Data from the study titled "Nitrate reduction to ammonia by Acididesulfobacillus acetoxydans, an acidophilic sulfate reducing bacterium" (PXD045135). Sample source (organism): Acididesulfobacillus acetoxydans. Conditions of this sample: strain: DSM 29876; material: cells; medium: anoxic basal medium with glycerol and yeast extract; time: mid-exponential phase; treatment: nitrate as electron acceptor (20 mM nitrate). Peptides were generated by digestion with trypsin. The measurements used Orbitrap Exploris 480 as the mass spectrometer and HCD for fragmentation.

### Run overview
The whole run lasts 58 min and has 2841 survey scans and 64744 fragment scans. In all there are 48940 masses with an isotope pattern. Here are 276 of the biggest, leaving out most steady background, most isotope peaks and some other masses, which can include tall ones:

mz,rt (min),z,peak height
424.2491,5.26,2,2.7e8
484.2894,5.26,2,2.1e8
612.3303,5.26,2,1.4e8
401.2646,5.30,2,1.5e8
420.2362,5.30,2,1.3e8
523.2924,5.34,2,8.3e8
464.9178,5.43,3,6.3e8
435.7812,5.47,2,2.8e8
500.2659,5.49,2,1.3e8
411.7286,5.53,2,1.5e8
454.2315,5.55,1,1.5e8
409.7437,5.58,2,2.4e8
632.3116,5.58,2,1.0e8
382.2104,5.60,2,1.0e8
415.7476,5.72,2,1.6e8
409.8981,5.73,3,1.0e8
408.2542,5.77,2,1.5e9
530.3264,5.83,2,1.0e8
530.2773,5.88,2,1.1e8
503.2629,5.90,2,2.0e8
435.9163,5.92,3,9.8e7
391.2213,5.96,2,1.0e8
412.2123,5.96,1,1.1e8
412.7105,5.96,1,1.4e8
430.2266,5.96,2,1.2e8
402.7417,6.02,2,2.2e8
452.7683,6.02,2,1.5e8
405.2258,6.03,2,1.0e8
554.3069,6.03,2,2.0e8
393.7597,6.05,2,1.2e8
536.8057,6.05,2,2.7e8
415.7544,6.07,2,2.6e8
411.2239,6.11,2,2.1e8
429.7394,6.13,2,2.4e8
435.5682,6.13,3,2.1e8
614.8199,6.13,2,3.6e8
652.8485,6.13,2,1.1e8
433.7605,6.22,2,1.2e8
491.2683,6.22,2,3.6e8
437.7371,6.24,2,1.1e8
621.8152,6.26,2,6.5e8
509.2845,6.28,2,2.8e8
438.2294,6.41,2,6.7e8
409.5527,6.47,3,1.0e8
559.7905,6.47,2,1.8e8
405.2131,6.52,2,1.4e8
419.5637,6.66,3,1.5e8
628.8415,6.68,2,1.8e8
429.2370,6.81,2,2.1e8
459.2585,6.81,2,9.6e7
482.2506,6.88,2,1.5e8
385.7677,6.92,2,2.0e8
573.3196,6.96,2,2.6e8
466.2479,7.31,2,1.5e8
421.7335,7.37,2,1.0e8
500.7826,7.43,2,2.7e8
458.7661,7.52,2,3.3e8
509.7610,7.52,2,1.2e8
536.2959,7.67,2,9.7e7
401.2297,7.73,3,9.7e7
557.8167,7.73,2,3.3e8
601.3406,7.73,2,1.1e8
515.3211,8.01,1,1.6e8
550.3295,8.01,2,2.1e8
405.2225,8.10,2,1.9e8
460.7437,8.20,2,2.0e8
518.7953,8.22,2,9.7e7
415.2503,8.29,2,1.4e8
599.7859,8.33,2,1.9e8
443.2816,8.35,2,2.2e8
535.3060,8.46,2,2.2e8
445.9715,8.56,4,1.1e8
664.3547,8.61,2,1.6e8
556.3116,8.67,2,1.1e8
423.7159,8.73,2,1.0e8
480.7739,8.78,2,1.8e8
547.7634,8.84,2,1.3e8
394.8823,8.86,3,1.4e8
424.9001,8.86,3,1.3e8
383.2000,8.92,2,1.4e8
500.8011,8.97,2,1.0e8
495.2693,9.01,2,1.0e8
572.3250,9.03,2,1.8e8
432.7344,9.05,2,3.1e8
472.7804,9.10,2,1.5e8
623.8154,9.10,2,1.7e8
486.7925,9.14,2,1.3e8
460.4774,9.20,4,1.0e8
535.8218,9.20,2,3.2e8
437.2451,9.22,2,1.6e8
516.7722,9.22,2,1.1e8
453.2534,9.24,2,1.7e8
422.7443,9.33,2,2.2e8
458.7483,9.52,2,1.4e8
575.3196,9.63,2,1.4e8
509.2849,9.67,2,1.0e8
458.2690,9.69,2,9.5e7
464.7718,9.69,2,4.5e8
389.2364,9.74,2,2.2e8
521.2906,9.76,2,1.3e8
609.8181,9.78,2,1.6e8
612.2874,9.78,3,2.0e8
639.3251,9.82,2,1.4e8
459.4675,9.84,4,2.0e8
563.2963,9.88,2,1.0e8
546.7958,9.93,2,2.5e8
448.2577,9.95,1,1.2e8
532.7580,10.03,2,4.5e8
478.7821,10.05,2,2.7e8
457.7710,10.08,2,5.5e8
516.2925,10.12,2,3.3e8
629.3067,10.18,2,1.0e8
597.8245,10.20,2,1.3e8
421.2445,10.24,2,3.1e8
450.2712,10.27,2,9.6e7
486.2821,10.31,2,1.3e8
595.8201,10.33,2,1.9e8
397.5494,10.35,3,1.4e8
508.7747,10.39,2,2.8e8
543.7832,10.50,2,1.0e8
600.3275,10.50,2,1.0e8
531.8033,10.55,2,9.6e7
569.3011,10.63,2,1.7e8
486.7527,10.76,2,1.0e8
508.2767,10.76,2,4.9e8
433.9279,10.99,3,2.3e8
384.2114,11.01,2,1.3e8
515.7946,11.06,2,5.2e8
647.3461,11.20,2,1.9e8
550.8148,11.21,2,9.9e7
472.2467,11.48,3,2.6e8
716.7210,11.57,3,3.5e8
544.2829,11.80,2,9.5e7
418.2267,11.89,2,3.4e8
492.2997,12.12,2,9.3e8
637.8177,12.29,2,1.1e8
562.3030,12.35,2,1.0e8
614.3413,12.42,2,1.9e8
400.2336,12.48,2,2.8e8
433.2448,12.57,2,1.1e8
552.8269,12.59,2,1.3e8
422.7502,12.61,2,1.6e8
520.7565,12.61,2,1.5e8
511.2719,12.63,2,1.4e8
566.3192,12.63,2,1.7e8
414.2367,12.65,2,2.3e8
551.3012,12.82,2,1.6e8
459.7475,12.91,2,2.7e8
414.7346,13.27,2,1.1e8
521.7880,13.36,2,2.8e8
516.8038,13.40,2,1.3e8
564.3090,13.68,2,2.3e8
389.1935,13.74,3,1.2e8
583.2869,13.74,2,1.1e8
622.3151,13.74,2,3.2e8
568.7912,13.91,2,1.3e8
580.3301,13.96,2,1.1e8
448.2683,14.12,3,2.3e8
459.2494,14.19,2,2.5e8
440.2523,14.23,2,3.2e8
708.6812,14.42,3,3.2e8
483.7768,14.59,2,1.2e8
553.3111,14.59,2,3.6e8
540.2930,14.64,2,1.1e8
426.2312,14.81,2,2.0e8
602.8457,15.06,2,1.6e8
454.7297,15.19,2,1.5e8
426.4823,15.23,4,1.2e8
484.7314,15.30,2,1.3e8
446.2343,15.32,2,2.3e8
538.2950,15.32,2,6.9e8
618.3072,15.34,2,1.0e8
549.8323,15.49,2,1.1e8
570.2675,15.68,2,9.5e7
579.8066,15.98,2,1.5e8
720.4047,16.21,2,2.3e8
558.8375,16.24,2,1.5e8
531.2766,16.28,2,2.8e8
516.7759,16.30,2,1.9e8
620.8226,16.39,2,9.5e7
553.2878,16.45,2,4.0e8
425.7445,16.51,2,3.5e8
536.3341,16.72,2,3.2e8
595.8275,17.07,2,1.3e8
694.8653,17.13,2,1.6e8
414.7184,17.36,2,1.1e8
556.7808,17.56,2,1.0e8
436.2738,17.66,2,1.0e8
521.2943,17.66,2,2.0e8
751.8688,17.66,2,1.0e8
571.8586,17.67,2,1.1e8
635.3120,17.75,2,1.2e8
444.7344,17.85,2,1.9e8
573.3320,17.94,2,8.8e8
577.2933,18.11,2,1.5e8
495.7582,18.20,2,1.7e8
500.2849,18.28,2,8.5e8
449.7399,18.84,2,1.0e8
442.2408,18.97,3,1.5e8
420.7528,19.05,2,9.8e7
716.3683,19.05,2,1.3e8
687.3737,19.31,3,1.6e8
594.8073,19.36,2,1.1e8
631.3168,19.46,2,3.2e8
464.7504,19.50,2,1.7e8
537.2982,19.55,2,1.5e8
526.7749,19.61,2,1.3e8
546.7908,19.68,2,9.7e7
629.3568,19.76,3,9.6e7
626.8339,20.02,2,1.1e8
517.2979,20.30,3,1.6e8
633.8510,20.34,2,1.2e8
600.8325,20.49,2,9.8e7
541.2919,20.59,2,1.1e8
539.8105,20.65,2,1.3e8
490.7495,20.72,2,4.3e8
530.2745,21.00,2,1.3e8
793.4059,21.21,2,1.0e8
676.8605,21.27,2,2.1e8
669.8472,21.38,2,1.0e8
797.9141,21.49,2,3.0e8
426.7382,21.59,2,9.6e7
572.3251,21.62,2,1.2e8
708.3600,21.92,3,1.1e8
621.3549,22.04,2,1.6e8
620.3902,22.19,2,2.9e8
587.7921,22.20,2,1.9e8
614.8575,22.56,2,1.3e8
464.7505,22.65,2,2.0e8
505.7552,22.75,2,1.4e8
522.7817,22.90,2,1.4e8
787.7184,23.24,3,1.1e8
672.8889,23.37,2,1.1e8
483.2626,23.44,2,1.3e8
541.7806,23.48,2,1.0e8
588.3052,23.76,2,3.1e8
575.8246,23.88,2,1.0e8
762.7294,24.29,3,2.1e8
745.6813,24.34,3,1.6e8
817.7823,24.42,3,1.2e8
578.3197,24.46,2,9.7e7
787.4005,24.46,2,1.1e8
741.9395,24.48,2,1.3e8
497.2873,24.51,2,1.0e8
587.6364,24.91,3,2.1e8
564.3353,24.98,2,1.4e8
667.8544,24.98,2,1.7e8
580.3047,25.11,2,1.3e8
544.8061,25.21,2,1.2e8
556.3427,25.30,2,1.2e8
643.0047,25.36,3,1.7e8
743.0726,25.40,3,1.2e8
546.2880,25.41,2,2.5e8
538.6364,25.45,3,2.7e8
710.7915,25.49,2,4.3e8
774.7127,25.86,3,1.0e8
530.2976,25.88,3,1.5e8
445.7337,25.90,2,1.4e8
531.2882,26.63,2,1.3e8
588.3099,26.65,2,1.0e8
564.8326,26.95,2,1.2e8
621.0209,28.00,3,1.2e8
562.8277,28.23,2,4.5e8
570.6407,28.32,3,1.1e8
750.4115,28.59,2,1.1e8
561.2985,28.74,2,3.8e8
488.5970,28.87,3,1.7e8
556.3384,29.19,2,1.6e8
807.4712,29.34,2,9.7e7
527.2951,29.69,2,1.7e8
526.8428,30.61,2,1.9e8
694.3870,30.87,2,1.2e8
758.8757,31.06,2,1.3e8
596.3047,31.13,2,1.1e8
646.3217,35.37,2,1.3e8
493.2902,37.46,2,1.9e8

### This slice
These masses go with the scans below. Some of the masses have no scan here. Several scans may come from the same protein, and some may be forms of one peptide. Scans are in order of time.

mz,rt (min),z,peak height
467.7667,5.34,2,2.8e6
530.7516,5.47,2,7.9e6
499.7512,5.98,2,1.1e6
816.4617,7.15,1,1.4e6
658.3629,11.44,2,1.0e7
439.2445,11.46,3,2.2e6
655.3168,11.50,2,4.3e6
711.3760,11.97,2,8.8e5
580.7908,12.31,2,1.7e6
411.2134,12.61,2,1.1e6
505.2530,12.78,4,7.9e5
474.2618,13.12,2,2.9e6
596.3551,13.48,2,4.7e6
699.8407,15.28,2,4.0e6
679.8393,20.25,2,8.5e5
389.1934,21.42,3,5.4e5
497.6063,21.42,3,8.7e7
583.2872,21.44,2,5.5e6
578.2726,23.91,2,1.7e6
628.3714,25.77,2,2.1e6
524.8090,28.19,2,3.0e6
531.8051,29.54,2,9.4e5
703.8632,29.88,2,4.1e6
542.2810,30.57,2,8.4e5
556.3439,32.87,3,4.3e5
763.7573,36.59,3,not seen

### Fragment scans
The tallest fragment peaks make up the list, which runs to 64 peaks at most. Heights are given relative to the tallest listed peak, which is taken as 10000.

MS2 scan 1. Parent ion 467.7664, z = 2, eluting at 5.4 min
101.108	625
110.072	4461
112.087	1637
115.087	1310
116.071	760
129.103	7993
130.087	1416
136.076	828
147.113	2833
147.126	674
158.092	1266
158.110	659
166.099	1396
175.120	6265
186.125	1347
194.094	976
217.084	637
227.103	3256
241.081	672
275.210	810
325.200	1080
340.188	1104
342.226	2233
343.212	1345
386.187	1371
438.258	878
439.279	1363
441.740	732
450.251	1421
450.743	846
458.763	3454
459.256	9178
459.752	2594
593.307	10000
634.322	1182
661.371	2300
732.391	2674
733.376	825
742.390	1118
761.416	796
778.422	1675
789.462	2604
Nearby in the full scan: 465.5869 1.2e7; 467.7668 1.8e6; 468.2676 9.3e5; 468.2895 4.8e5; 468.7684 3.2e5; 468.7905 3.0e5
Fragment matches: 175.120 (y1 +R); 593.307 (y5); 186.125 (b2 +GK); 342.226 (b3 +R); 439.279 (b4 +P); 158.092 (y1-NH3); 325.200 (b3-NH3); 458.763 (prec-H2O++); 459.256 (prec-NH3++); 101.108 (imm K); 112.087 (imm R-NH3)
Potential peptides:
  GKRPSFSR 55%
From: D-aminoacyl-tRNA deacylase (dtd, A0A8S0W3H9), if the peptide is right

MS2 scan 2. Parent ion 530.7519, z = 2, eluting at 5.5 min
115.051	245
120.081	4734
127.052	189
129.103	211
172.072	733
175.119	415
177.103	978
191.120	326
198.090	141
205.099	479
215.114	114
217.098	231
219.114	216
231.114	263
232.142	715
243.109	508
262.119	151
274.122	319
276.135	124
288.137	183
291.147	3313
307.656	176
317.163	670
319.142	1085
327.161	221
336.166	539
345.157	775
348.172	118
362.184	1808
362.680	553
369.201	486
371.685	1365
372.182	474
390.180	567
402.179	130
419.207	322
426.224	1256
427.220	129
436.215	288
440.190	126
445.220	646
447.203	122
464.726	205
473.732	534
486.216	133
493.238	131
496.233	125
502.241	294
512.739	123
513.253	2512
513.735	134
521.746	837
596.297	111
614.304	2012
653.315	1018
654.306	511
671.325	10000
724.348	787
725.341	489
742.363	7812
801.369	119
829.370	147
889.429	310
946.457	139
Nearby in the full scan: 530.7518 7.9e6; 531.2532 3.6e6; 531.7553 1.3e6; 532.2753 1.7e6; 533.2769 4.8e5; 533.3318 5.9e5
Fragment matches: 175.119 (y1 +R); 232.142 (y2 +G); 369.201 (y3 +H); 426.224 (y4 +G); 513.253 (y5 +S); 614.304 (y6 +T); 307.656 (y6++); 671.325 (y7 +G); 336.166 (y7++); 742.363 (y8 +A); 371.685 (y8++); 889.429 (y9 +F); 445.220 (y9++); 946.457 (y10 +G); 473.732 (y10++); 502.241 (y11++ +G); 115.051 (b2 +GG); 172.072 (b3 +G); 319.142 (b4 +F); 390.180 (b5 +A); 447.203 (b6 +G); 829.370 (b10); 215.114 (y2-NH3); 496.233 (y5-NH3); 596.297 (y6-H2O); 653.315 (y7-H2O); 654.306 (y7-NH3); 327.161 (y7-H2O++); 724.348 (y8-H2O); 725.341 (y8-NH3); 362.680 (y8-H2O++); 436.215 (y9-H2O++); 464.726 (y10-H2O++); 493.238 (y11-H2O++); 291.147 (a4); 362.184 (a5); 419.207 (a6); 801.369 (a10); 521.746 (prec-H2O++); 177.103 (int GF-CO); 191.120 (int FA-CO); 205.099 (int GF); 219.114 (int FA); 262.119 (int GGF); 276.135 (int GFA); 120.081 (imm F)
Potential peptides:
  GGGFAGTSGHGR 99%
From: ATP-dependent DNA helicase PcrA (DEACI_2843, A0A8S0W4G3)

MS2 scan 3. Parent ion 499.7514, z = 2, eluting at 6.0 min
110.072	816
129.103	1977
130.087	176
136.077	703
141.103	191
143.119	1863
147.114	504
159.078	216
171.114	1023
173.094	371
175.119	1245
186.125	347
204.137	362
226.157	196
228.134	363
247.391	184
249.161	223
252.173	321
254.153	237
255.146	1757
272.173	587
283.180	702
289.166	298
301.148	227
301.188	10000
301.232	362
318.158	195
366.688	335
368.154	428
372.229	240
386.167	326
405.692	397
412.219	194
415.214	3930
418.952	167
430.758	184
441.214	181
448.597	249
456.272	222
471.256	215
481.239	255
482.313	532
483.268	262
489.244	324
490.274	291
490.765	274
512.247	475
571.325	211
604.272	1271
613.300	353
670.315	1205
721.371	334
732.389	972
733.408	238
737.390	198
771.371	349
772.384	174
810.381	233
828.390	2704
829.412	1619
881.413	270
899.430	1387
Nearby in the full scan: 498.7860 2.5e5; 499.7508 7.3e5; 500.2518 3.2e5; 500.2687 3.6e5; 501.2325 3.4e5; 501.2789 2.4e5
Fragment matches: 175.119 (y1 +R); 512.247 (y4 +YSS); 613.300 (y5 +T); 670.315 (y6 +G); 771.371 (y7 +T); 828.390 (y8 +G); 899.430 (y9 +A); 171.114 (b2 +VA); 228.134 (b3 +G); 810.381 (y8-H2O); 405.692 (y8-H2O++); 881.413 (y9-H2O); 441.214 (y9-H2O++); 143.119 (a2); 136.077 (imm Y)
Potential peptides:
  VAGTGTYSSR 99%
From: RNA polymerase sigma factor 54 interaction domain protein (DEACI_0291, A0A8S0W9Y9)

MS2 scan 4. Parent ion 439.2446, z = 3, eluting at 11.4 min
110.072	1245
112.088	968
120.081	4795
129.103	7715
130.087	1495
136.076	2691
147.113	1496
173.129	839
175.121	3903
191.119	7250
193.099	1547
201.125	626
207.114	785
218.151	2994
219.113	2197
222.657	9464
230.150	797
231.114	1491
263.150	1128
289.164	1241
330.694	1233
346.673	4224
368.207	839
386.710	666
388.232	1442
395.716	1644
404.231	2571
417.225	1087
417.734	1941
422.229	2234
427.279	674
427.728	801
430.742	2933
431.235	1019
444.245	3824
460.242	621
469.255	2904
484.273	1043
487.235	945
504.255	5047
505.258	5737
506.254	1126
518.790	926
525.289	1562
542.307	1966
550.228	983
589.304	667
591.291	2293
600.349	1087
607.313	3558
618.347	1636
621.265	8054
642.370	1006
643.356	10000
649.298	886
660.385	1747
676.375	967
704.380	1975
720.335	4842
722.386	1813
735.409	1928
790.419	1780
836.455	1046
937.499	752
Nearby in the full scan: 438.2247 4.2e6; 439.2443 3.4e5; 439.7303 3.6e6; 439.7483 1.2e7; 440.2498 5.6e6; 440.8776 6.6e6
Fragment matches: 175.121 (y1 +R); 388.232 (y4 +AAA); 525.289 (y5 +H); 263.150 (y5++); 427.728 (y8++ +DTI); 484.273 (y9++ +L); 722.386 (y7-NH3); 836.455 (y8-H2O); 193.099 (a2); 110.072 (imm H); 112.088 (imm R-NH3); 136.076 (imm Y)
Potential peptides:
  GYKLDTIHAAAR 90%
From: NADPH-dependent FMN reductase (DEACI_0881, A0A8S0W6Y0)
Apparently also in the isolation window: AYRDDVVTTKYPEAK/4 at m/z 439.73, with 147.113 (y1); 218.151 (y2); 444.245 (y4); 607.313 (y5); 621.265 (b5); 720.335 (b6); 735.409 (y6); 937.499 (y8)

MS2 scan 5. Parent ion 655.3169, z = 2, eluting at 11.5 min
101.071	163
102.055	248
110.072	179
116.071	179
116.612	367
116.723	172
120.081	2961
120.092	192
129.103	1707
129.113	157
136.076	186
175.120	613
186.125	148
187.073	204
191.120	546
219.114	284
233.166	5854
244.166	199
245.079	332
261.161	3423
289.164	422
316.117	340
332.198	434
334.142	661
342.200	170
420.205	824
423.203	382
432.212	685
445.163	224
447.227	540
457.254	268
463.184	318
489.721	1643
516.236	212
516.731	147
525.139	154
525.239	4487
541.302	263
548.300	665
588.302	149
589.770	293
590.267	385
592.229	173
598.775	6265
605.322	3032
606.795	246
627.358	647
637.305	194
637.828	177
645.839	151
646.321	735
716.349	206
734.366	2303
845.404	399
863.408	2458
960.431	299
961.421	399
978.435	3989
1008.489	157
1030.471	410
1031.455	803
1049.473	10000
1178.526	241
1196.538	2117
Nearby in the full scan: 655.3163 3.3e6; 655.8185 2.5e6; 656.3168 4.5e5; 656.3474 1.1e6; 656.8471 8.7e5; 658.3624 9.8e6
Fragment matches: 175.120 (y1 +R); 289.164 (y2 +N); 420.205 (y3 +M); 548.300 (y4 +K); 605.322 (y5 +G); 734.366 (y6 +E); 863.408 (y7 +E); 432.212 (y7++); 978.435 (y8 +D); 489.721 (y8++); 1049.473 (y9 +A); 525.239 (y9++); 1196.538 (y10 +F); 598.775 (y10++); 261.161 (b2 +IF); 332.198 (b3 +A); 447.227 (b4 +D); 716.349 (y6-H2O); 845.404 (y7-H2O); 423.203 (y7-H2O++); 960.431 (y8-H2O); 1031.455 (y9-H2O); 516.236 (y9-H2O++); 516.731 (y9-NH3++); 1178.526 (y10-H2O); 589.770 (y10-H2O++); 590.267 (y10-NH3++); 233.166 (a2); 186.125 (int GK); 187.073 (int AD); 191.120 (int FA-CO); 219.114 (int FA); 245.079 (int DE); 316.117 (int ADE); 334.142 (int FAD); 463.184 (int FADE); 102.055 (imm E); 120.081 (imm F); 129.113 (imm R)
Potential peptides:
  IFADEEGKMNR 99%
From: D-aminoacyl-tRNA deacylase (dtd, A0A8S0W3H9)

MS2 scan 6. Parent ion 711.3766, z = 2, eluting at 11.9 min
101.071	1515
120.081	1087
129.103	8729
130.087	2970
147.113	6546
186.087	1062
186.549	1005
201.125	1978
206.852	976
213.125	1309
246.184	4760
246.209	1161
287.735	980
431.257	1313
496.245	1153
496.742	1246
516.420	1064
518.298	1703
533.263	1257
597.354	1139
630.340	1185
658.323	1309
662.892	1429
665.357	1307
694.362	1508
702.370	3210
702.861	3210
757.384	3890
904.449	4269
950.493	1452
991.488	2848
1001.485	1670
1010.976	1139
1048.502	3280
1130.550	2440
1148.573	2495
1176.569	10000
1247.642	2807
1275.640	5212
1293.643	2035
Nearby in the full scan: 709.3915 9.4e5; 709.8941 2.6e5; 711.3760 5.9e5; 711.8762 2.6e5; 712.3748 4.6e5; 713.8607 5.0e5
Fragment matches: 147.113 (y1 +K); 246.184 (y2 +V); 431.257 (y4 +GQ); 518.298 (y5 +S); 665.357 (y6 +F); 950.493 (y9 +GEV); 658.323 (b6); 757.384 (b7 +V); 904.449 (b8 +F); 991.488 (b9 +S); 496.245 (b9++); 1048.502 (b10 +G); 1176.569 (b11 +Q); 1275.640 (b12 +V); 129.103 (y1-H2O); 130.087 (y1-NH3); 1148.573 (a11); 1247.642 (a12); 702.370 (prec-H2O++); 702.861 (prec-NH3++); 186.087 (int GQ); 101.071 (imm Q); 120.081 (imm F); 496.742 (b9++ 13C)
Potential peptides:
  SVERGEVFSGQVK 99%
From: RNA polymerase sigma factor 54 interaction domain protein (DEACI_0291, A0A8S0W9Y9)

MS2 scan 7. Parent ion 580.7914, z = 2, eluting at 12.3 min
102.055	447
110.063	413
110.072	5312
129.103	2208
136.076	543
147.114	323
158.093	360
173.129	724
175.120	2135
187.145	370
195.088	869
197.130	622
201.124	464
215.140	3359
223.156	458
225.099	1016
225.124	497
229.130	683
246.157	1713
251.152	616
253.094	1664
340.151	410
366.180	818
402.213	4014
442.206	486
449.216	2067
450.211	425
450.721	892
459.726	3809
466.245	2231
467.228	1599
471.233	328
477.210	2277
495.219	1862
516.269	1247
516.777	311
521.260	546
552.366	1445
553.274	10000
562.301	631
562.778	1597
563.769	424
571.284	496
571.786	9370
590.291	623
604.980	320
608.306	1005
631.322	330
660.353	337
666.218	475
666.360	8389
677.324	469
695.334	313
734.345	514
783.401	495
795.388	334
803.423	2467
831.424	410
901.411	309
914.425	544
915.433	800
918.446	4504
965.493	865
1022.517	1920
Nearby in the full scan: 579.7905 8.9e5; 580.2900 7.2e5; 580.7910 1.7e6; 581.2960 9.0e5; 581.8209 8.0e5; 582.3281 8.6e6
Fragment matches: 175.120 (y1 +R); 246.157 (y2 +A); 466.245 (y4 +GY); 553.274 (y5 +S); 666.360 (y6 +L); 803.423 (y7 +H); 402.213 (y7++); 918.446 (y8 +D); 459.726 (y8++); 516.269 (y9++ +I); 495.219 (b4); 608.306 (b5 +L); 695.334 (b6 +S); 158.093 (y1-NH3); 229.130 (y2-NH3); 449.216 (y4-NH3); 901.411 (y8-NH3); 450.721 (y8-H2O++); 225.124 (b2-H2O); 340.151 (b3-H2O); 477.210 (b4-H2O); 590.291 (b5-H2O); 677.324 (b6-H2O); 734.345 (b7-H2O); 102.055 (a1); 215.140 (a2); 467.228 (a4); 571.786 (prec-H2O++); 173.129 (int LS-CO); 201.124 (int LS); 223.156 (int HL-CO); 225.099 (int DH-CO); 251.152 (int HL); 253.094 (int DH); 366.180 (int IDH); 110.072 (imm H); 136.076 (imm Y)
Potential peptides:
  EIDHLSGYAR 99%
From: ATP-dependent DNA helicase PcrA (DEACI_2843, A0A8S0W4G3)

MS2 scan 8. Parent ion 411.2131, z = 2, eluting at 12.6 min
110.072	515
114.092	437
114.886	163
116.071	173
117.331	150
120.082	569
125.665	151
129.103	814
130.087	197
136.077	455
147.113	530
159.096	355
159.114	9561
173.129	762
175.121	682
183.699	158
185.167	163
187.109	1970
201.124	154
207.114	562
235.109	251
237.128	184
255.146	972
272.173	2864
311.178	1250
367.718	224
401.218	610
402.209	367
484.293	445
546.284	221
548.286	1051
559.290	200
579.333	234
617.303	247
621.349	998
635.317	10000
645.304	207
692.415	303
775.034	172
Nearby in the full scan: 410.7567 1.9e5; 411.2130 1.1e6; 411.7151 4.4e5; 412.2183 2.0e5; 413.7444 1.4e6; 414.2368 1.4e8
Fragment matches: 175.121 (y1 +R); 272.173 (y2 +P); 401.218 (y3 +E); 548.286 (y4 +F); 635.317 (y5 +S); 187.109 (b2 +SV); 255.146 (y2-NH3); 617.303 (y5-H2O); 159.114 (a2); 402.209 (prec-H2O++); 207.114 (int SF-CO); 235.109 (int SF); 120.082 (imm F)
Potential peptides:
  SVSFEPR 99%
From: Alcohol dehydrogenase GroES-like domain protein (DEACI_1568, A0A8S0Y2J9)

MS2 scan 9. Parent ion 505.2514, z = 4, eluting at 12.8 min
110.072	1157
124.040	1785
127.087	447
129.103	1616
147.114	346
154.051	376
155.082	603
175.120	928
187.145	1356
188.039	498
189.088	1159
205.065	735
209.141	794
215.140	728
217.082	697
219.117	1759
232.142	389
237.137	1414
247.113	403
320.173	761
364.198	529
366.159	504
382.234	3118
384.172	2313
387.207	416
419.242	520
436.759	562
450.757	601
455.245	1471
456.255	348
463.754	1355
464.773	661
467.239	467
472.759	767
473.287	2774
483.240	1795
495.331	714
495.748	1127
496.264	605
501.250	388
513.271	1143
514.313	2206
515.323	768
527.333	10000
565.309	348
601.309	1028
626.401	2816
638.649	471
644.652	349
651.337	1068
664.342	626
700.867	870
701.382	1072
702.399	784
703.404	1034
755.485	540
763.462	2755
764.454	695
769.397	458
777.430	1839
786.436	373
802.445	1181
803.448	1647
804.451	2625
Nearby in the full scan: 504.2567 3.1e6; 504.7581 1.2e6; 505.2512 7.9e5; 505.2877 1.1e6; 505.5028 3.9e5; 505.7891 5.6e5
Fragment matches: 175.120 (y1 +R); 232.142 (y2 +G); 387.207 (y6++); 565.309 (y9++ +KVE); 651.337 (y11++ +GD); 700.867 (y12++ +V); 769.397 (y13++ +H); 513.271 (y13+++); 601.309 (y15+++ +TY); 217.082 (b2 +SE); 189.088 (a2); 110.072 (imm H)
Potential peptides:
  SETYHVGDKVEHEKFGR 90%
From: ATP-dependent DNA helicase PcrA (DEACI_2843, A0A8S0W4G3)
Apparently also in the isolation window: M[Oxidation]VHVPVVGR/2 at m/z 505.29, with 247.113 (b2); 384.172 (b3); 483.240 (b4); 527.333 (y5); 626.401 (y6); 763.462 (y7)

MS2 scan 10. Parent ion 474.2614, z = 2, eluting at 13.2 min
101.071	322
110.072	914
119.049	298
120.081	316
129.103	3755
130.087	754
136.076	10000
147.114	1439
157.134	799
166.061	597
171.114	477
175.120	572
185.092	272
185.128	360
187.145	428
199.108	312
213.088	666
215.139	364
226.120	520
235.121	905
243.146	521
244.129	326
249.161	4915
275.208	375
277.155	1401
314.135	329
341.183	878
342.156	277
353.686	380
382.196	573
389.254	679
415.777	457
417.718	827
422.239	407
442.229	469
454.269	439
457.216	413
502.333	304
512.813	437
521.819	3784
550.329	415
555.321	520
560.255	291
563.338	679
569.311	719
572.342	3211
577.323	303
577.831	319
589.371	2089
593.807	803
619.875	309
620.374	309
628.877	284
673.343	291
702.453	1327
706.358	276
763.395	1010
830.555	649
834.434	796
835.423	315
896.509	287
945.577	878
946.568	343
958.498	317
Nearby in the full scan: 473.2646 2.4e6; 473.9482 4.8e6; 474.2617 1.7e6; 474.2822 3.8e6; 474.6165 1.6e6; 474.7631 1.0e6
Fragment matches: 147.114 (y1 +K); 422.239 (y3 +FQ); 569.311 (y4 +F); 706.358 (y5 +H); 353.686 (y5++); 763.395 (y6 +G); 382.196 (y6++); 834.434 (y7 +A); 417.718 (y7++); 185.128 (b2 +LA); 673.343 (b6); 129.103 (y1-H2O); 130.087 (y1-NH3); 157.134 (a2); 101.071 (imm Q); 110.072 (imm H); 120.081 (imm F)
Potential peptides:
  LAGHFFQK 99%
From: Alcohol dehydrogenase GroES-like domain protein (DEACI_1568, A0A8S0Y2J9)
Apparently also in the isolation window: YLTPDKISINKK/3 at m/z 473.95, with 275.208 (y2); 277.155 (b2); 502.333 (y4); 589.371 (y5); 702.453 (y6); 945.577 (y8)

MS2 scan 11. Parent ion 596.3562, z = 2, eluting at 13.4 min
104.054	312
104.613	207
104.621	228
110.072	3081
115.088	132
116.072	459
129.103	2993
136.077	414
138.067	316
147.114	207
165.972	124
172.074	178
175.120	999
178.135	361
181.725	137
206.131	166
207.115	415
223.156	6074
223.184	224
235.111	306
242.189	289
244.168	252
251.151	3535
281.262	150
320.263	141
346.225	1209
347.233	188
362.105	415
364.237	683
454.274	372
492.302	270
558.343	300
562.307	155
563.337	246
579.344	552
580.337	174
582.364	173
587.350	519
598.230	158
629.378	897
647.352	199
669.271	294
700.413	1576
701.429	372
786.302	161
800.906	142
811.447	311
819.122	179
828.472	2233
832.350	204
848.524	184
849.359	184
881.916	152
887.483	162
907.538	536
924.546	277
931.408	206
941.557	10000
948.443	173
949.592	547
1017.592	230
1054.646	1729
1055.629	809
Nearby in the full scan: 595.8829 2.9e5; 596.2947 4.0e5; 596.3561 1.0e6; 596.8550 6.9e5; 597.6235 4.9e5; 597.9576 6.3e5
Fragment matches: 175.120 (y1 +R); 558.343 (y5); 629.378 (y6 +A); 700.413 (y7 +A); 828.472 (y8 +Q); 941.557 (y9 +L); 1054.646 (y10 +I); 251.151 (b2 +HI); 364.237 (b3 +L); 492.302 (b4 +Q); 563.337 (b5 +A); 1017.592 (b10); 811.447 (y8-NH3); 924.546 (y9-NH3); 346.225 (b3-H2O); 223.156 (a2); 587.350 (prec-H2O++); 110.072 (imm H)
Potential peptides:
  HILQAANAVVR 99%
From: ATP-dependent DNA helicase PcrA (DEACI_2843, A0A8S0W4G3)

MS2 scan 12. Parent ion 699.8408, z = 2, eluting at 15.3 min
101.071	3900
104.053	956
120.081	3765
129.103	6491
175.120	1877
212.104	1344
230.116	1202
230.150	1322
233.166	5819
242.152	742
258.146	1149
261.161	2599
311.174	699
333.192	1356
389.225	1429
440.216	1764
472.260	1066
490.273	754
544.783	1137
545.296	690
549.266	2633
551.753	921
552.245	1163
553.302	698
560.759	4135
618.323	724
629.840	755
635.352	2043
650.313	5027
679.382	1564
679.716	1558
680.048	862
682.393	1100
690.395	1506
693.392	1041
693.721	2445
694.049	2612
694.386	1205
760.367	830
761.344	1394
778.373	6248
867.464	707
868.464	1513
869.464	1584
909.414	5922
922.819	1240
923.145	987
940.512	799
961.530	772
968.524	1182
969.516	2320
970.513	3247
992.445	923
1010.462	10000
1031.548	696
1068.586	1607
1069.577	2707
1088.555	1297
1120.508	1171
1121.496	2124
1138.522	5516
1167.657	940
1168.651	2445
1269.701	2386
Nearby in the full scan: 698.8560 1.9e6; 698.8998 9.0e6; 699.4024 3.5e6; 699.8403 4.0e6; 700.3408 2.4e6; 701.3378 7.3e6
Fragment matches: 175.120 (y1 +R); 333.192 (y3 +TG); 549.266 (y5 +SE); 650.313 (y6 +T); 778.373 (y7 +Q); 909.414 (y8 +M); 1010.462 (y9 +T); 1138.522 (y10 +Q); 261.161 (b2 +FL); 389.225 (b3 +Q); 490.273 (b4 +T); 760.367 (y7-H2O); 761.344 (y7-NH3); 992.445 (y9-H2O); 1120.508 (y10-H2O); 1121.496 (y10-NH3); 560.759 (y10-H2O++); 472.260 (b4-H2O); 233.166 (a2); 212.104 (int QT-H2O); 230.116 (int QT); 242.152 (int LQ); 101.071 (imm Q); 104.053 (imm M); 120.081 (imm F)
Potential peptides:
  FLQTMQTSETGR 99%
From: Cobalamin import system permease protein BtuC (DEACI_0587, A0A8S0WVY3)

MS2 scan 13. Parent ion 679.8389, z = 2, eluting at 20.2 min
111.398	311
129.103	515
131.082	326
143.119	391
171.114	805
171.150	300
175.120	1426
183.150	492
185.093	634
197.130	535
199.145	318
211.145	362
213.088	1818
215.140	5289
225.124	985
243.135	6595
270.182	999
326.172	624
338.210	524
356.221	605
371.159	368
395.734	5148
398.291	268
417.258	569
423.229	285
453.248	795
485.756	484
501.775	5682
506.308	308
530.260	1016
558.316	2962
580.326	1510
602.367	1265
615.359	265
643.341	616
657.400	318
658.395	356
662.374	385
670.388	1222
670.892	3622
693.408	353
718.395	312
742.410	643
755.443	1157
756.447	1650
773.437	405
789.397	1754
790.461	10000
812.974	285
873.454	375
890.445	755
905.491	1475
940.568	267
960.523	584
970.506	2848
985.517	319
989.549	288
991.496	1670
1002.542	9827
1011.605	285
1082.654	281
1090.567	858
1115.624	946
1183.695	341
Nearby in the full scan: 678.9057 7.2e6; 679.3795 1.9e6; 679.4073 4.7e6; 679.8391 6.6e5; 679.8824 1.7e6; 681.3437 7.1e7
Fragment matches: 175.120 (y1 +R); 530.260 (y4 +PEE); 643.341 (y5 +L); 742.410 (y6 +V); 873.454 (y7 +M); 970.506 (y8 +P); 485.756 (y8++); 213.088 (b2-H2O); 371.159 (b4-H2O)
Potential peptides:
  ETGTPMVLPEER 90%
From: Cobalamin import system permease protein BtuC (DEACI_0587, A0A8S0WVY3)
Apparently also in the isolation window: EILPDPIYKNR/2 at m/z 679.38, with 243.135 (b2); 356.221 (b3); 417.258 (y3); 580.326 (y4); 693.408 (y5); 790.461 (y6); 905.491 (y7); 1002.542 (y8); 1115.624 (y9)

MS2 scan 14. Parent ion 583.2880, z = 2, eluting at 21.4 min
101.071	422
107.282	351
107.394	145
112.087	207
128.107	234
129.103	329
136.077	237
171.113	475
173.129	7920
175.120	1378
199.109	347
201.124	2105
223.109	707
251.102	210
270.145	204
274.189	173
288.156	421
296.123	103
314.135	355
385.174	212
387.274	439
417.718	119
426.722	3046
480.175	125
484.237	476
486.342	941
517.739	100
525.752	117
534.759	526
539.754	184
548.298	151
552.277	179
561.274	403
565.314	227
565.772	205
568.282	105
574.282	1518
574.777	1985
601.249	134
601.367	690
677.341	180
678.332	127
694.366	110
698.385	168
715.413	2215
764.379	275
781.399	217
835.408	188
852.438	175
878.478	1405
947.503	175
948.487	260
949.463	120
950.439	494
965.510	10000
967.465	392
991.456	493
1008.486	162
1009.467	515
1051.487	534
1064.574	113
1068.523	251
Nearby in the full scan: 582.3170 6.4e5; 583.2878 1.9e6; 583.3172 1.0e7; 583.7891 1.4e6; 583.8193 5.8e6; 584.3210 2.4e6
Fragment matches: 175.120 (y1 +R); 694.366 (y5); 781.399 (y6 +S); 852.438 (y7 +A); 426.722 (y7++); 967.465 (y8 +D); 484.237 (y8++); 534.759 (y9++ +T); 199.109 (b2 +PT); 314.135 (b3 +D); 385.174 (b4 +A); 601.249 (b6 +SE); 991.456 (b9 +FSR); 548.298 (y4-NH3); 677.341 (y5-NH3); 764.379 (y6-NH3); 835.408 (y7-NH3); 417.718 (y7-H2O++); 949.463 (y8-H2O); 950.439 (y8-NH3); 1051.487 (y9-NH3); 525.752 (y9-H2O++); 296.123 (b3-H2O); 171.113 (a2); 574.282 (prec-H2O++); 574.777 (prec-NH3++); 112.087 (imm R-NH3)
Potential peptides:
  PTDASEFSRR 99%
From: Universal stress protein (DEACI_0687, A0A8S0W1W5)

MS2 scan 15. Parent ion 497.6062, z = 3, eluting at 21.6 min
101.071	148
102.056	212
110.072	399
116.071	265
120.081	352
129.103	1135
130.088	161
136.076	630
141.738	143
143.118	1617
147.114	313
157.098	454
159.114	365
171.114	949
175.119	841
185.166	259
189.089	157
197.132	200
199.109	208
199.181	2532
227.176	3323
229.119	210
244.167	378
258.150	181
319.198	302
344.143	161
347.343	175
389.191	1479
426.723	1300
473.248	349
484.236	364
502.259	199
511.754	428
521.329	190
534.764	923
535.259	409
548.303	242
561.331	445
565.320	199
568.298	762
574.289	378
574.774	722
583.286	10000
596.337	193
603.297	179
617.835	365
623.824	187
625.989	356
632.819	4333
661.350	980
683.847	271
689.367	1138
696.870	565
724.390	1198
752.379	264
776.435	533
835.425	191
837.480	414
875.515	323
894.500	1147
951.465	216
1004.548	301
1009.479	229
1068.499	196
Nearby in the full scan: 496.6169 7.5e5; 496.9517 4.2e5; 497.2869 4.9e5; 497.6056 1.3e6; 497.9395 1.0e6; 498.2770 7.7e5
Compared with scan 14, this peptide measures about 325.24 Da heavier. The two peak together, so the shorter may have broken off the longer in the ion source. The peaks in common include scan 14's y1, y7++, y8++ and y9++.
Fragment matches: 175.119 (y1 +R); 565.320 (y4 +FSR); 426.723 (y7++ +ASE); 484.236 (y8++ +D); 1068.499 (y9 +T); 534.764 (y9++); 583.286 (y10++ +P); 389.191 (y10+++); 632.819 (y11++ +V); 689.367 (y12++ +L); 227.176 (b2 +IL); 548.303 (y4-NH3); 574.289 (y10-H2O++); 574.774 (y10-NH3++); 623.824 (y11-H2O++); 199.181 (a2); 171.114 (int PT-CO); 199.109 (int PT); 102.056 (imm E); 120.081 (imm F)
Potential peptides:
  ILVPTDASEFSRR 99%
From: Universal stress protein (DEACI_0687, A0A8S0W1W5)

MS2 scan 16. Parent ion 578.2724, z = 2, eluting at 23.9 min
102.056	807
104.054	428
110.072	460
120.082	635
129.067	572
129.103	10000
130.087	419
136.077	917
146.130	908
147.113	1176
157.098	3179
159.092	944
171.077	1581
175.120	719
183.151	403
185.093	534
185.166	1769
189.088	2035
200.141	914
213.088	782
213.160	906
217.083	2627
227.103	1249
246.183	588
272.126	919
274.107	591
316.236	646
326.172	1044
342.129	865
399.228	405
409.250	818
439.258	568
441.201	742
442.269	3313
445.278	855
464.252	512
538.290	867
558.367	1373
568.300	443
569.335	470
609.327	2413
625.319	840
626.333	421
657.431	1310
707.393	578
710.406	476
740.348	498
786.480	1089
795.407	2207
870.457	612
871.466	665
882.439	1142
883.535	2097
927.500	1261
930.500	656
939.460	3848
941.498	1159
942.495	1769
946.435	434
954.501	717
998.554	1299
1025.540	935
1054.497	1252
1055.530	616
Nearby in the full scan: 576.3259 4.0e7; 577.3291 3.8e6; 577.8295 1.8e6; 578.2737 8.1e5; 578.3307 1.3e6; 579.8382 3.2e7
Fragment matches: 147.113 (y1 +K); 246.183 (y2 +V); 409.250 (y3 +Y); 538.290 (y4 +E); 609.327 (y5 +A); 795.407 (y6 +W); 882.439 (y7 +S); 939.460 (y8 +G); 1054.497 (y9 +D); 217.083 (b2 +TD); 274.107 (b3 +G); 129.103 (y1-H2O); 130.087 (y1-NH3); 189.088 (a2); 102.056 (imm E); 136.077 (imm Y); 159.092 (imm W)
Potential peptides:
  TDGSWAEYVK 99%
From: Alcohol dehydrogenase GroES-like domain protein (DEACI_1568, A0A8S0Y2J9)

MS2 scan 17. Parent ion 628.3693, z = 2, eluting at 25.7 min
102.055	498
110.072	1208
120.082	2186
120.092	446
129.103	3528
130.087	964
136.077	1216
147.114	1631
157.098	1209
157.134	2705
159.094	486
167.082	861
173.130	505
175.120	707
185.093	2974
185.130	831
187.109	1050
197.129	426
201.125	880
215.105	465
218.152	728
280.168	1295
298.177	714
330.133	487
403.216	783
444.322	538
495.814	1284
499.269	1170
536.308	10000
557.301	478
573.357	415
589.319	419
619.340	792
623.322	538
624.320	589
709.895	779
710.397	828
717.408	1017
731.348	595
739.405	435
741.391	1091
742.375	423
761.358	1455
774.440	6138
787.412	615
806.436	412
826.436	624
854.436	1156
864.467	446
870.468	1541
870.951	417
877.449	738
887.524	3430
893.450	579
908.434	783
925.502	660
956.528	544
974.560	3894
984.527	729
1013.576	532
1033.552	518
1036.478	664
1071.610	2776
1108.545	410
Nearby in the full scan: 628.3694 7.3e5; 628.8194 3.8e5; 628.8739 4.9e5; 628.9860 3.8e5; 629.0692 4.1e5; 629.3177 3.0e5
Fragment matches: 147.114 (y1 +K); 218.152 (y2 +A); 444.322 (y4 +IL); 573.357 (y5 +E); 717.408 (y7 +SG); 774.440 (y8 +G); 887.524 (y9 +I); 974.560 (y10 +S); 1071.610 (y11 +P); 536.308 (y11++); 185.130 (b2 +AL); 925.502 (b10); 129.103 (y1-H2O); 130.087 (y1-NH3); 201.125 (y2-NH3); 157.134 (a2); 157.098 (int PS-CO); 167.082 (int PS-H2O); 185.093 (int PS); 280.168 (int LPS-H2O); 298.177 (int LPS); 102.055 (imm E)
Potential peptides:
  ALPSIGSGEILAK 99%
From: Alcohol dehydrogenase GroES-like domain protein (DEACI_1568, A0A8S0Y2J9)

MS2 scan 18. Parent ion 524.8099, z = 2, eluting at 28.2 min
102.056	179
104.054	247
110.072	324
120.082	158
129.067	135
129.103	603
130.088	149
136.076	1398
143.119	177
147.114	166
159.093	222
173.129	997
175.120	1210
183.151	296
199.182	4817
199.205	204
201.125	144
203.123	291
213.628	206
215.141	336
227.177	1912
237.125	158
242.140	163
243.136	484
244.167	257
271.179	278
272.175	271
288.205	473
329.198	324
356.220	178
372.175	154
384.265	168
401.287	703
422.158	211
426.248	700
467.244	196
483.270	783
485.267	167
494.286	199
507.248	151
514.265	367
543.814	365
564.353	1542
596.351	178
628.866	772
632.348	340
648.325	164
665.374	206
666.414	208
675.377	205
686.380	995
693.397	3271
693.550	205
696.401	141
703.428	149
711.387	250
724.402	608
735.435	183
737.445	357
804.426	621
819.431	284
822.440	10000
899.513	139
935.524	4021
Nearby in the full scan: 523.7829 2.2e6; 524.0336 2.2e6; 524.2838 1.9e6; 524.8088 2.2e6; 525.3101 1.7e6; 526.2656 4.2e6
Fragment matches: 175.120 (y1 +R); 288.205 (y2 +L); 401.287 (y3 +L); 564.353 (y4 +Y); 693.397 (y5 +E); 822.440 (y6 +E); 935.524 (y7 +L); 227.177 (b2 +IL); 356.220 (b3 +E); 485.267 (b4 +E); 648.325 (b5 +Y); 271.179 (y2-NH3); 384.265 (y3-NH3); 804.426 (y6-H2O); 199.182 (a2); 215.141 (int LE-CO); 243.136 (int LE); 422.158 (int EEY); 102.056 (imm E); 136.076 (imm Y)
Potential peptides:
  ILEEYLLR 99%
From: ATP-dependent DNA helicase PcrA (DEACI_2843, A0A8S0W4G3)
Apparently also in the isolation window: KVHAWIPIDGTYDLGPGPR/4 at m/z 523.78, with 272.175 (y2); 329.198 (y3); 426.248 (y4); 483.270 (y5); 596.351 (y6); 711.387 (y7); 735.435 (b6)

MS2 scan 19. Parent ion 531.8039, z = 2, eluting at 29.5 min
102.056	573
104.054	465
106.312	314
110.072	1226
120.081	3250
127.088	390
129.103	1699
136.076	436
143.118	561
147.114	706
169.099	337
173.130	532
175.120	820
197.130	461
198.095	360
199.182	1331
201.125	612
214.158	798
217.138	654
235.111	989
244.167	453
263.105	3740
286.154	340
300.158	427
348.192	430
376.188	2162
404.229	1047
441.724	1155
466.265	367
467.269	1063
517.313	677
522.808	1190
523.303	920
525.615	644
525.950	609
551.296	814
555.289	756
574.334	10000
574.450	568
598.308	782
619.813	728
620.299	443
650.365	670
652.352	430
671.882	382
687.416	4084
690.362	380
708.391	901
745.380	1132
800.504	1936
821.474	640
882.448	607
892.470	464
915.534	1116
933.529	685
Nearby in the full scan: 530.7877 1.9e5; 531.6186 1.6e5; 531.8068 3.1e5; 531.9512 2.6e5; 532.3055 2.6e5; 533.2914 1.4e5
Fragment matches: 175.120 (y1 +R); 404.229 (y3 +TQ); 517.313 (y4 +I); 574.334 (y5 +G); 687.416 (y6 +I); 800.504 (y7 +L); 915.534 (y8 +D); 263.105 (b2 +FD); 376.188 (b3 +L); 286.154 (y2-NH3); 235.111 (a2); 348.192 (a3); 120.081 (imm F)
Potential peptides:
  FDLIGITQR 99%
From: NADPH-dependent FMN reductase (DEACI_0881, A0A8S0W6Y0)

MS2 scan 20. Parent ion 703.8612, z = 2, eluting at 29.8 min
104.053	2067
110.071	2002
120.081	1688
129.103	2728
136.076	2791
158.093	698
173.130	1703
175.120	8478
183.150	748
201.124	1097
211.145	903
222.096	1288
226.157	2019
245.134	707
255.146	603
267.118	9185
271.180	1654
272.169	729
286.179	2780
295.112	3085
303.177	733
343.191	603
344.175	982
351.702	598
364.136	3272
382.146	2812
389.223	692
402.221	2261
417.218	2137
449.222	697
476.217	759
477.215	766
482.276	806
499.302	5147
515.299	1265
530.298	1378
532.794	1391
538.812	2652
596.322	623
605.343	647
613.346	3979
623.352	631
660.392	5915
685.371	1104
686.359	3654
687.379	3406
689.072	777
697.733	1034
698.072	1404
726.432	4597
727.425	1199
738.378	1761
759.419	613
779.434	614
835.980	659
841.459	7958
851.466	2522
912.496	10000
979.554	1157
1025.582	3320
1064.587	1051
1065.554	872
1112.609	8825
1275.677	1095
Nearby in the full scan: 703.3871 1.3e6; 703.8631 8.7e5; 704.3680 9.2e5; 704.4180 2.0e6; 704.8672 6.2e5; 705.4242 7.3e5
Fragment matches: 175.120 (y1 +R); 303.177 (y2 +Q); 499.302 (y4 +PV); 613.346 (y5 +N); 726.432 (y6 +L); 841.459 (y7 +D); 912.496 (y8 +A); 1025.582 (y9 +L); 1112.609 (y10 +S); 1275.677 (y11 +Y); 295.112 (b2 +MY); 382.146 (b3 +S); 158.093 (y1-NH3); 482.276 (y4-NH3); 596.322 (y5-NH3); 364.136 (b3-H2O); 477.215 (b4-H2O); 267.118 (a2); 173.130 (int SL-CO); 201.124 (int SL); 104.053 (imm M); 136.076 (imm Y)
Potential peptides:
  MYSLADLNPVQR 99%
From: ATP-dependent DNA helicase PcrA (DEACI_2843, A0A8S0W4G3)

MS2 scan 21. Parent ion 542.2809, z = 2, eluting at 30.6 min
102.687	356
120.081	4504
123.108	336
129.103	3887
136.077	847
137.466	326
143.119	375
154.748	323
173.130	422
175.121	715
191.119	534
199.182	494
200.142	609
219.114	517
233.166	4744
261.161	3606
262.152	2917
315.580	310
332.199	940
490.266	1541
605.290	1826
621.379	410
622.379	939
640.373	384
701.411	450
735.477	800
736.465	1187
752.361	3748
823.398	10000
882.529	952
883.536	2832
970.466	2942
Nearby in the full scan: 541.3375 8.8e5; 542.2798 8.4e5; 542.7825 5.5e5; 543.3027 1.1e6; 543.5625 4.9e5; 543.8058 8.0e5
Fragment matches: 175.121 (y1 +R); 262.152 (y2 +S); 490.266 (y4 +ID); 605.290 (y5 +D); 752.361 (y6 +F); 823.398 (y7 +A); 970.466 (y8 +F); 261.161 (b2 +IF); 332.199 (b3 +A); 233.166 (a2); 191.119 (int FA-CO); 219.114 (int FA); 120.081 (imm F)
Potential peptides:
  IFAFDIDSR 99%
From: Alcohol dehydrogenase GroES-like domain protein (DEACI_1568, A0A8S0Y2J9)

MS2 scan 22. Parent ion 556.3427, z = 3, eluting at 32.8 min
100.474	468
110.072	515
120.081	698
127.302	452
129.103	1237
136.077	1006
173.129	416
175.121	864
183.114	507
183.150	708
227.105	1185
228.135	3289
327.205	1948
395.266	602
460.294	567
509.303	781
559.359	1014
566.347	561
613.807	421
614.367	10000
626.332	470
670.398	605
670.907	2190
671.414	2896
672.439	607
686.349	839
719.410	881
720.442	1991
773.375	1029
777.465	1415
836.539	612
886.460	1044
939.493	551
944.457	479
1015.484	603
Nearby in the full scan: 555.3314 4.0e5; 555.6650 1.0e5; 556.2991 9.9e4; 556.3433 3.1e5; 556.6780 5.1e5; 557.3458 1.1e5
Fragment matches: 175.121 (y1 +R); 670.398 (y5); 509.303 (y8++ +YIA); 614.367 (y10++ +PL); 670.907 (y11++ +I); 720.442 (y12++ +V); 777.465 (y13++ +N); 228.135 (b2 +LN); 327.205 (b3 +V); 395.266 (int IAPL); 136.077 (imm Y); 671.414 (y11++ 13C)
Potential peptides:
  LNVIPLYIAPLRER 99%
From: RNA polymerase sigma factor 54 interaction domain protein (DEACI_0291, A0A8S0W9Y9)

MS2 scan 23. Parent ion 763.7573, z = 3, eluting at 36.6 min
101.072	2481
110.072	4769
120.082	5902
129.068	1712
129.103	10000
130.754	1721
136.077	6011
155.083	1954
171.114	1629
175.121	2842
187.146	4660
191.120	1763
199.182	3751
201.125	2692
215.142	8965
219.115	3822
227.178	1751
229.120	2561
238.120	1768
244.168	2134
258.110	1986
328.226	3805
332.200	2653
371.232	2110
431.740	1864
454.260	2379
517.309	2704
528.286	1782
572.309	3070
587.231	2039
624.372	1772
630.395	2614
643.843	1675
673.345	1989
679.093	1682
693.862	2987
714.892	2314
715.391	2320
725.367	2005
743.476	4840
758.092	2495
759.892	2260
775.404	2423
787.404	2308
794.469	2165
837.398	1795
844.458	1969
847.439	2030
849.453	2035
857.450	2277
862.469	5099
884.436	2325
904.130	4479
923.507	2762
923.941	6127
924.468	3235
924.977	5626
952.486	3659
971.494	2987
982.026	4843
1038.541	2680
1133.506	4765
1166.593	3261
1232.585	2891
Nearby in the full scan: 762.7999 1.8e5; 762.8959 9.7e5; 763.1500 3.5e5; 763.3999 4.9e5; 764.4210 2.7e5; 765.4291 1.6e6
Fragment matches: 175.121 (y1 +R); 454.260 (y4 +HAA); 624.372 (y6 +GI); 794.469 (y8 +GL); 923.507 (y9 +E); 1038.541 (y10 +D); 1166.593 (y11 +Q); 924.977 (y18++); 215.142 (b2 +TL); 328.226 (b3 +I); 219.115 (y4-NH3++); 187.146 (a2); 758.092 (prec-NH3+++); 101.072 (imm Q); 110.072 (imm H)
Potential peptides:
  TLILGVGNELLQDEGLGIHAAR 90%
From: Hydrogenase maturation protease (DEACI_0831, A0A8S0W6V5)

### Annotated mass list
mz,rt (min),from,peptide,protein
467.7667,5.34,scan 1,GKRPSFSR (uncertain),"dtd, if the peptide is right"
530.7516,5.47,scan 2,GGGFAGTSGHGR,ATP-dependent DNA helicase PcrA (A0A8S0W4G3)
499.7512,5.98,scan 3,VAGTGTYSSR,RNA polymerase sigma factor 54 interaction domain protein (A0A8S0W9Y9)
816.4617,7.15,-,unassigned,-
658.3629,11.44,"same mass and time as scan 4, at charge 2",GYKLDTIHAAAR,NADPH-dependent FMN reductase (A0A8S0W6Y0)
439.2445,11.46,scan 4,GYKLDTIHAAAR,NADPH-dependent FMN reductase (A0A8S0W6Y0)
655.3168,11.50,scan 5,IFADEEGKMNR,dtd
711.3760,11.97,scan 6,SVERGEVFSGQVK,RNA polymerase sigma factor 54 interaction domain protein (A0A8S0W9Y9)
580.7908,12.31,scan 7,EIDHLSGYAR,ATP-dependent DNA helicase PcrA (A0A8S0W4G3)
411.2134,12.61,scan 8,SVSFEPR,Alcohol dehydrogenase GroES-like domain protein (A0A8S0Y2J9)
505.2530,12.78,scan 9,SETYHVGDKVEHEKFGR,ATP-dependent DNA helicase PcrA (A0A8S0W4G3)
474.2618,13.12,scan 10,LAGHFFQK,Alcohol dehydrogenase GroES-like domain protein (A0A8S0Y2J9)
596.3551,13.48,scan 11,HILQAANAVVR,ATP-dependent DNA helicase PcrA (A0A8S0W4G3)
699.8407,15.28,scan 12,FLQTMQTSETGR,Cobalamin import system permease protein BtuC (A0A8S0WVY3)
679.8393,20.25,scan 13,ETGTPMVLPEER,Cobalamin import system permease protein BtuC (A0A8S0WVY3)
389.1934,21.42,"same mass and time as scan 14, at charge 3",PTDASEFSRR,Universal stress protein (A0A8S0W1W5)
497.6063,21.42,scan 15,ILVPTDASEFSRR,Universal stress protein (A0A8S0W1W5)
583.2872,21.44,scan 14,PTDASEFSRR,Universal stress protein (A0A8S0W1W5)
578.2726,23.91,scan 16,TDGSWAEYVK,Alcohol dehydrogenase GroES-like domain protein (A0A8S0Y2J9)
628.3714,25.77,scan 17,ALPSIGSGEILAK,Alcohol dehydrogenase GroES-like domain protein (A0A8S0Y2J9)
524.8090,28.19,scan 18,ILEEYLLR,ATP-dependent DNA helicase PcrA (A0A8S0W4G3)
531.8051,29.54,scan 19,FDLIGITQR,NADPH-dependent FMN reductase (A0A8S0W6Y0)
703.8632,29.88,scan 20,MYSLADLNPVQR,ATP-dependent DNA helicase PcrA (A0A8S0W4G3)
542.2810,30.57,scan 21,IFAFDIDSR,Alcohol dehydrogenase GroES-like domain protein (A0A8S0Y2J9)
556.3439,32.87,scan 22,LNVIPLYIAPLRER,RNA polymerase sigma factor 54 interaction domain protein (A0A8S0W9Y9)
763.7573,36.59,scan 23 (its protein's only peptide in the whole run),TLILGVGNELLQDEGLGIHAAR,Hydrogenase maturation protease (A0A8S0W6V5) (rests on one peptide)

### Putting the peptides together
- Scans 2, 7, 9, 11, 18 and 20: 6 peptides of ATP-dependent DNA helicase PcrA (DEACI_2843, A0A8S0W4G3). These scans cover residues 1-12, 97-106, 286-296, 361-368, 752-763 and 784-800 of its 836 residues.
- Scans 3, 6 and 22: 3 peptides of RNA polymerase sigma factor 54 interaction domain protein (DEACI_0291, A0A8S0W9Y9). These scans cover residues 36-45, 210-222 and 437-450 of its 589 residues.
- Scans 4 and 19: 2 peptides of NADPH-dependent FMN reductase (DEACI_0881, A0A8S0W6Y0). These scans cover residues 154-162 and 165-176 of its 185 residues.
- Scans 8, 10, 16, 17 and 21: 5 peptides of Alcohol dehydrogenase GroES-like domain protein (DEACI_1568, A0A8S0Y2J9). These scans cover residues 18-30, 112-121, 187-195, 264-270 and 300-307 of its 347 residues.
- Scans 12 and 13: 2 peptides of Cobalamin import system permease protein BtuC (DEACI_0587, A0A8S0WVY3). These scans cover residues 24-35 and 69-80 of its 427 residues.
- Scans 14 and 15: 2 peptides of Universal stress protein (DEACI_0687, A0A8S0W1W5). These scans cover residues 8-20 of its 145 residues.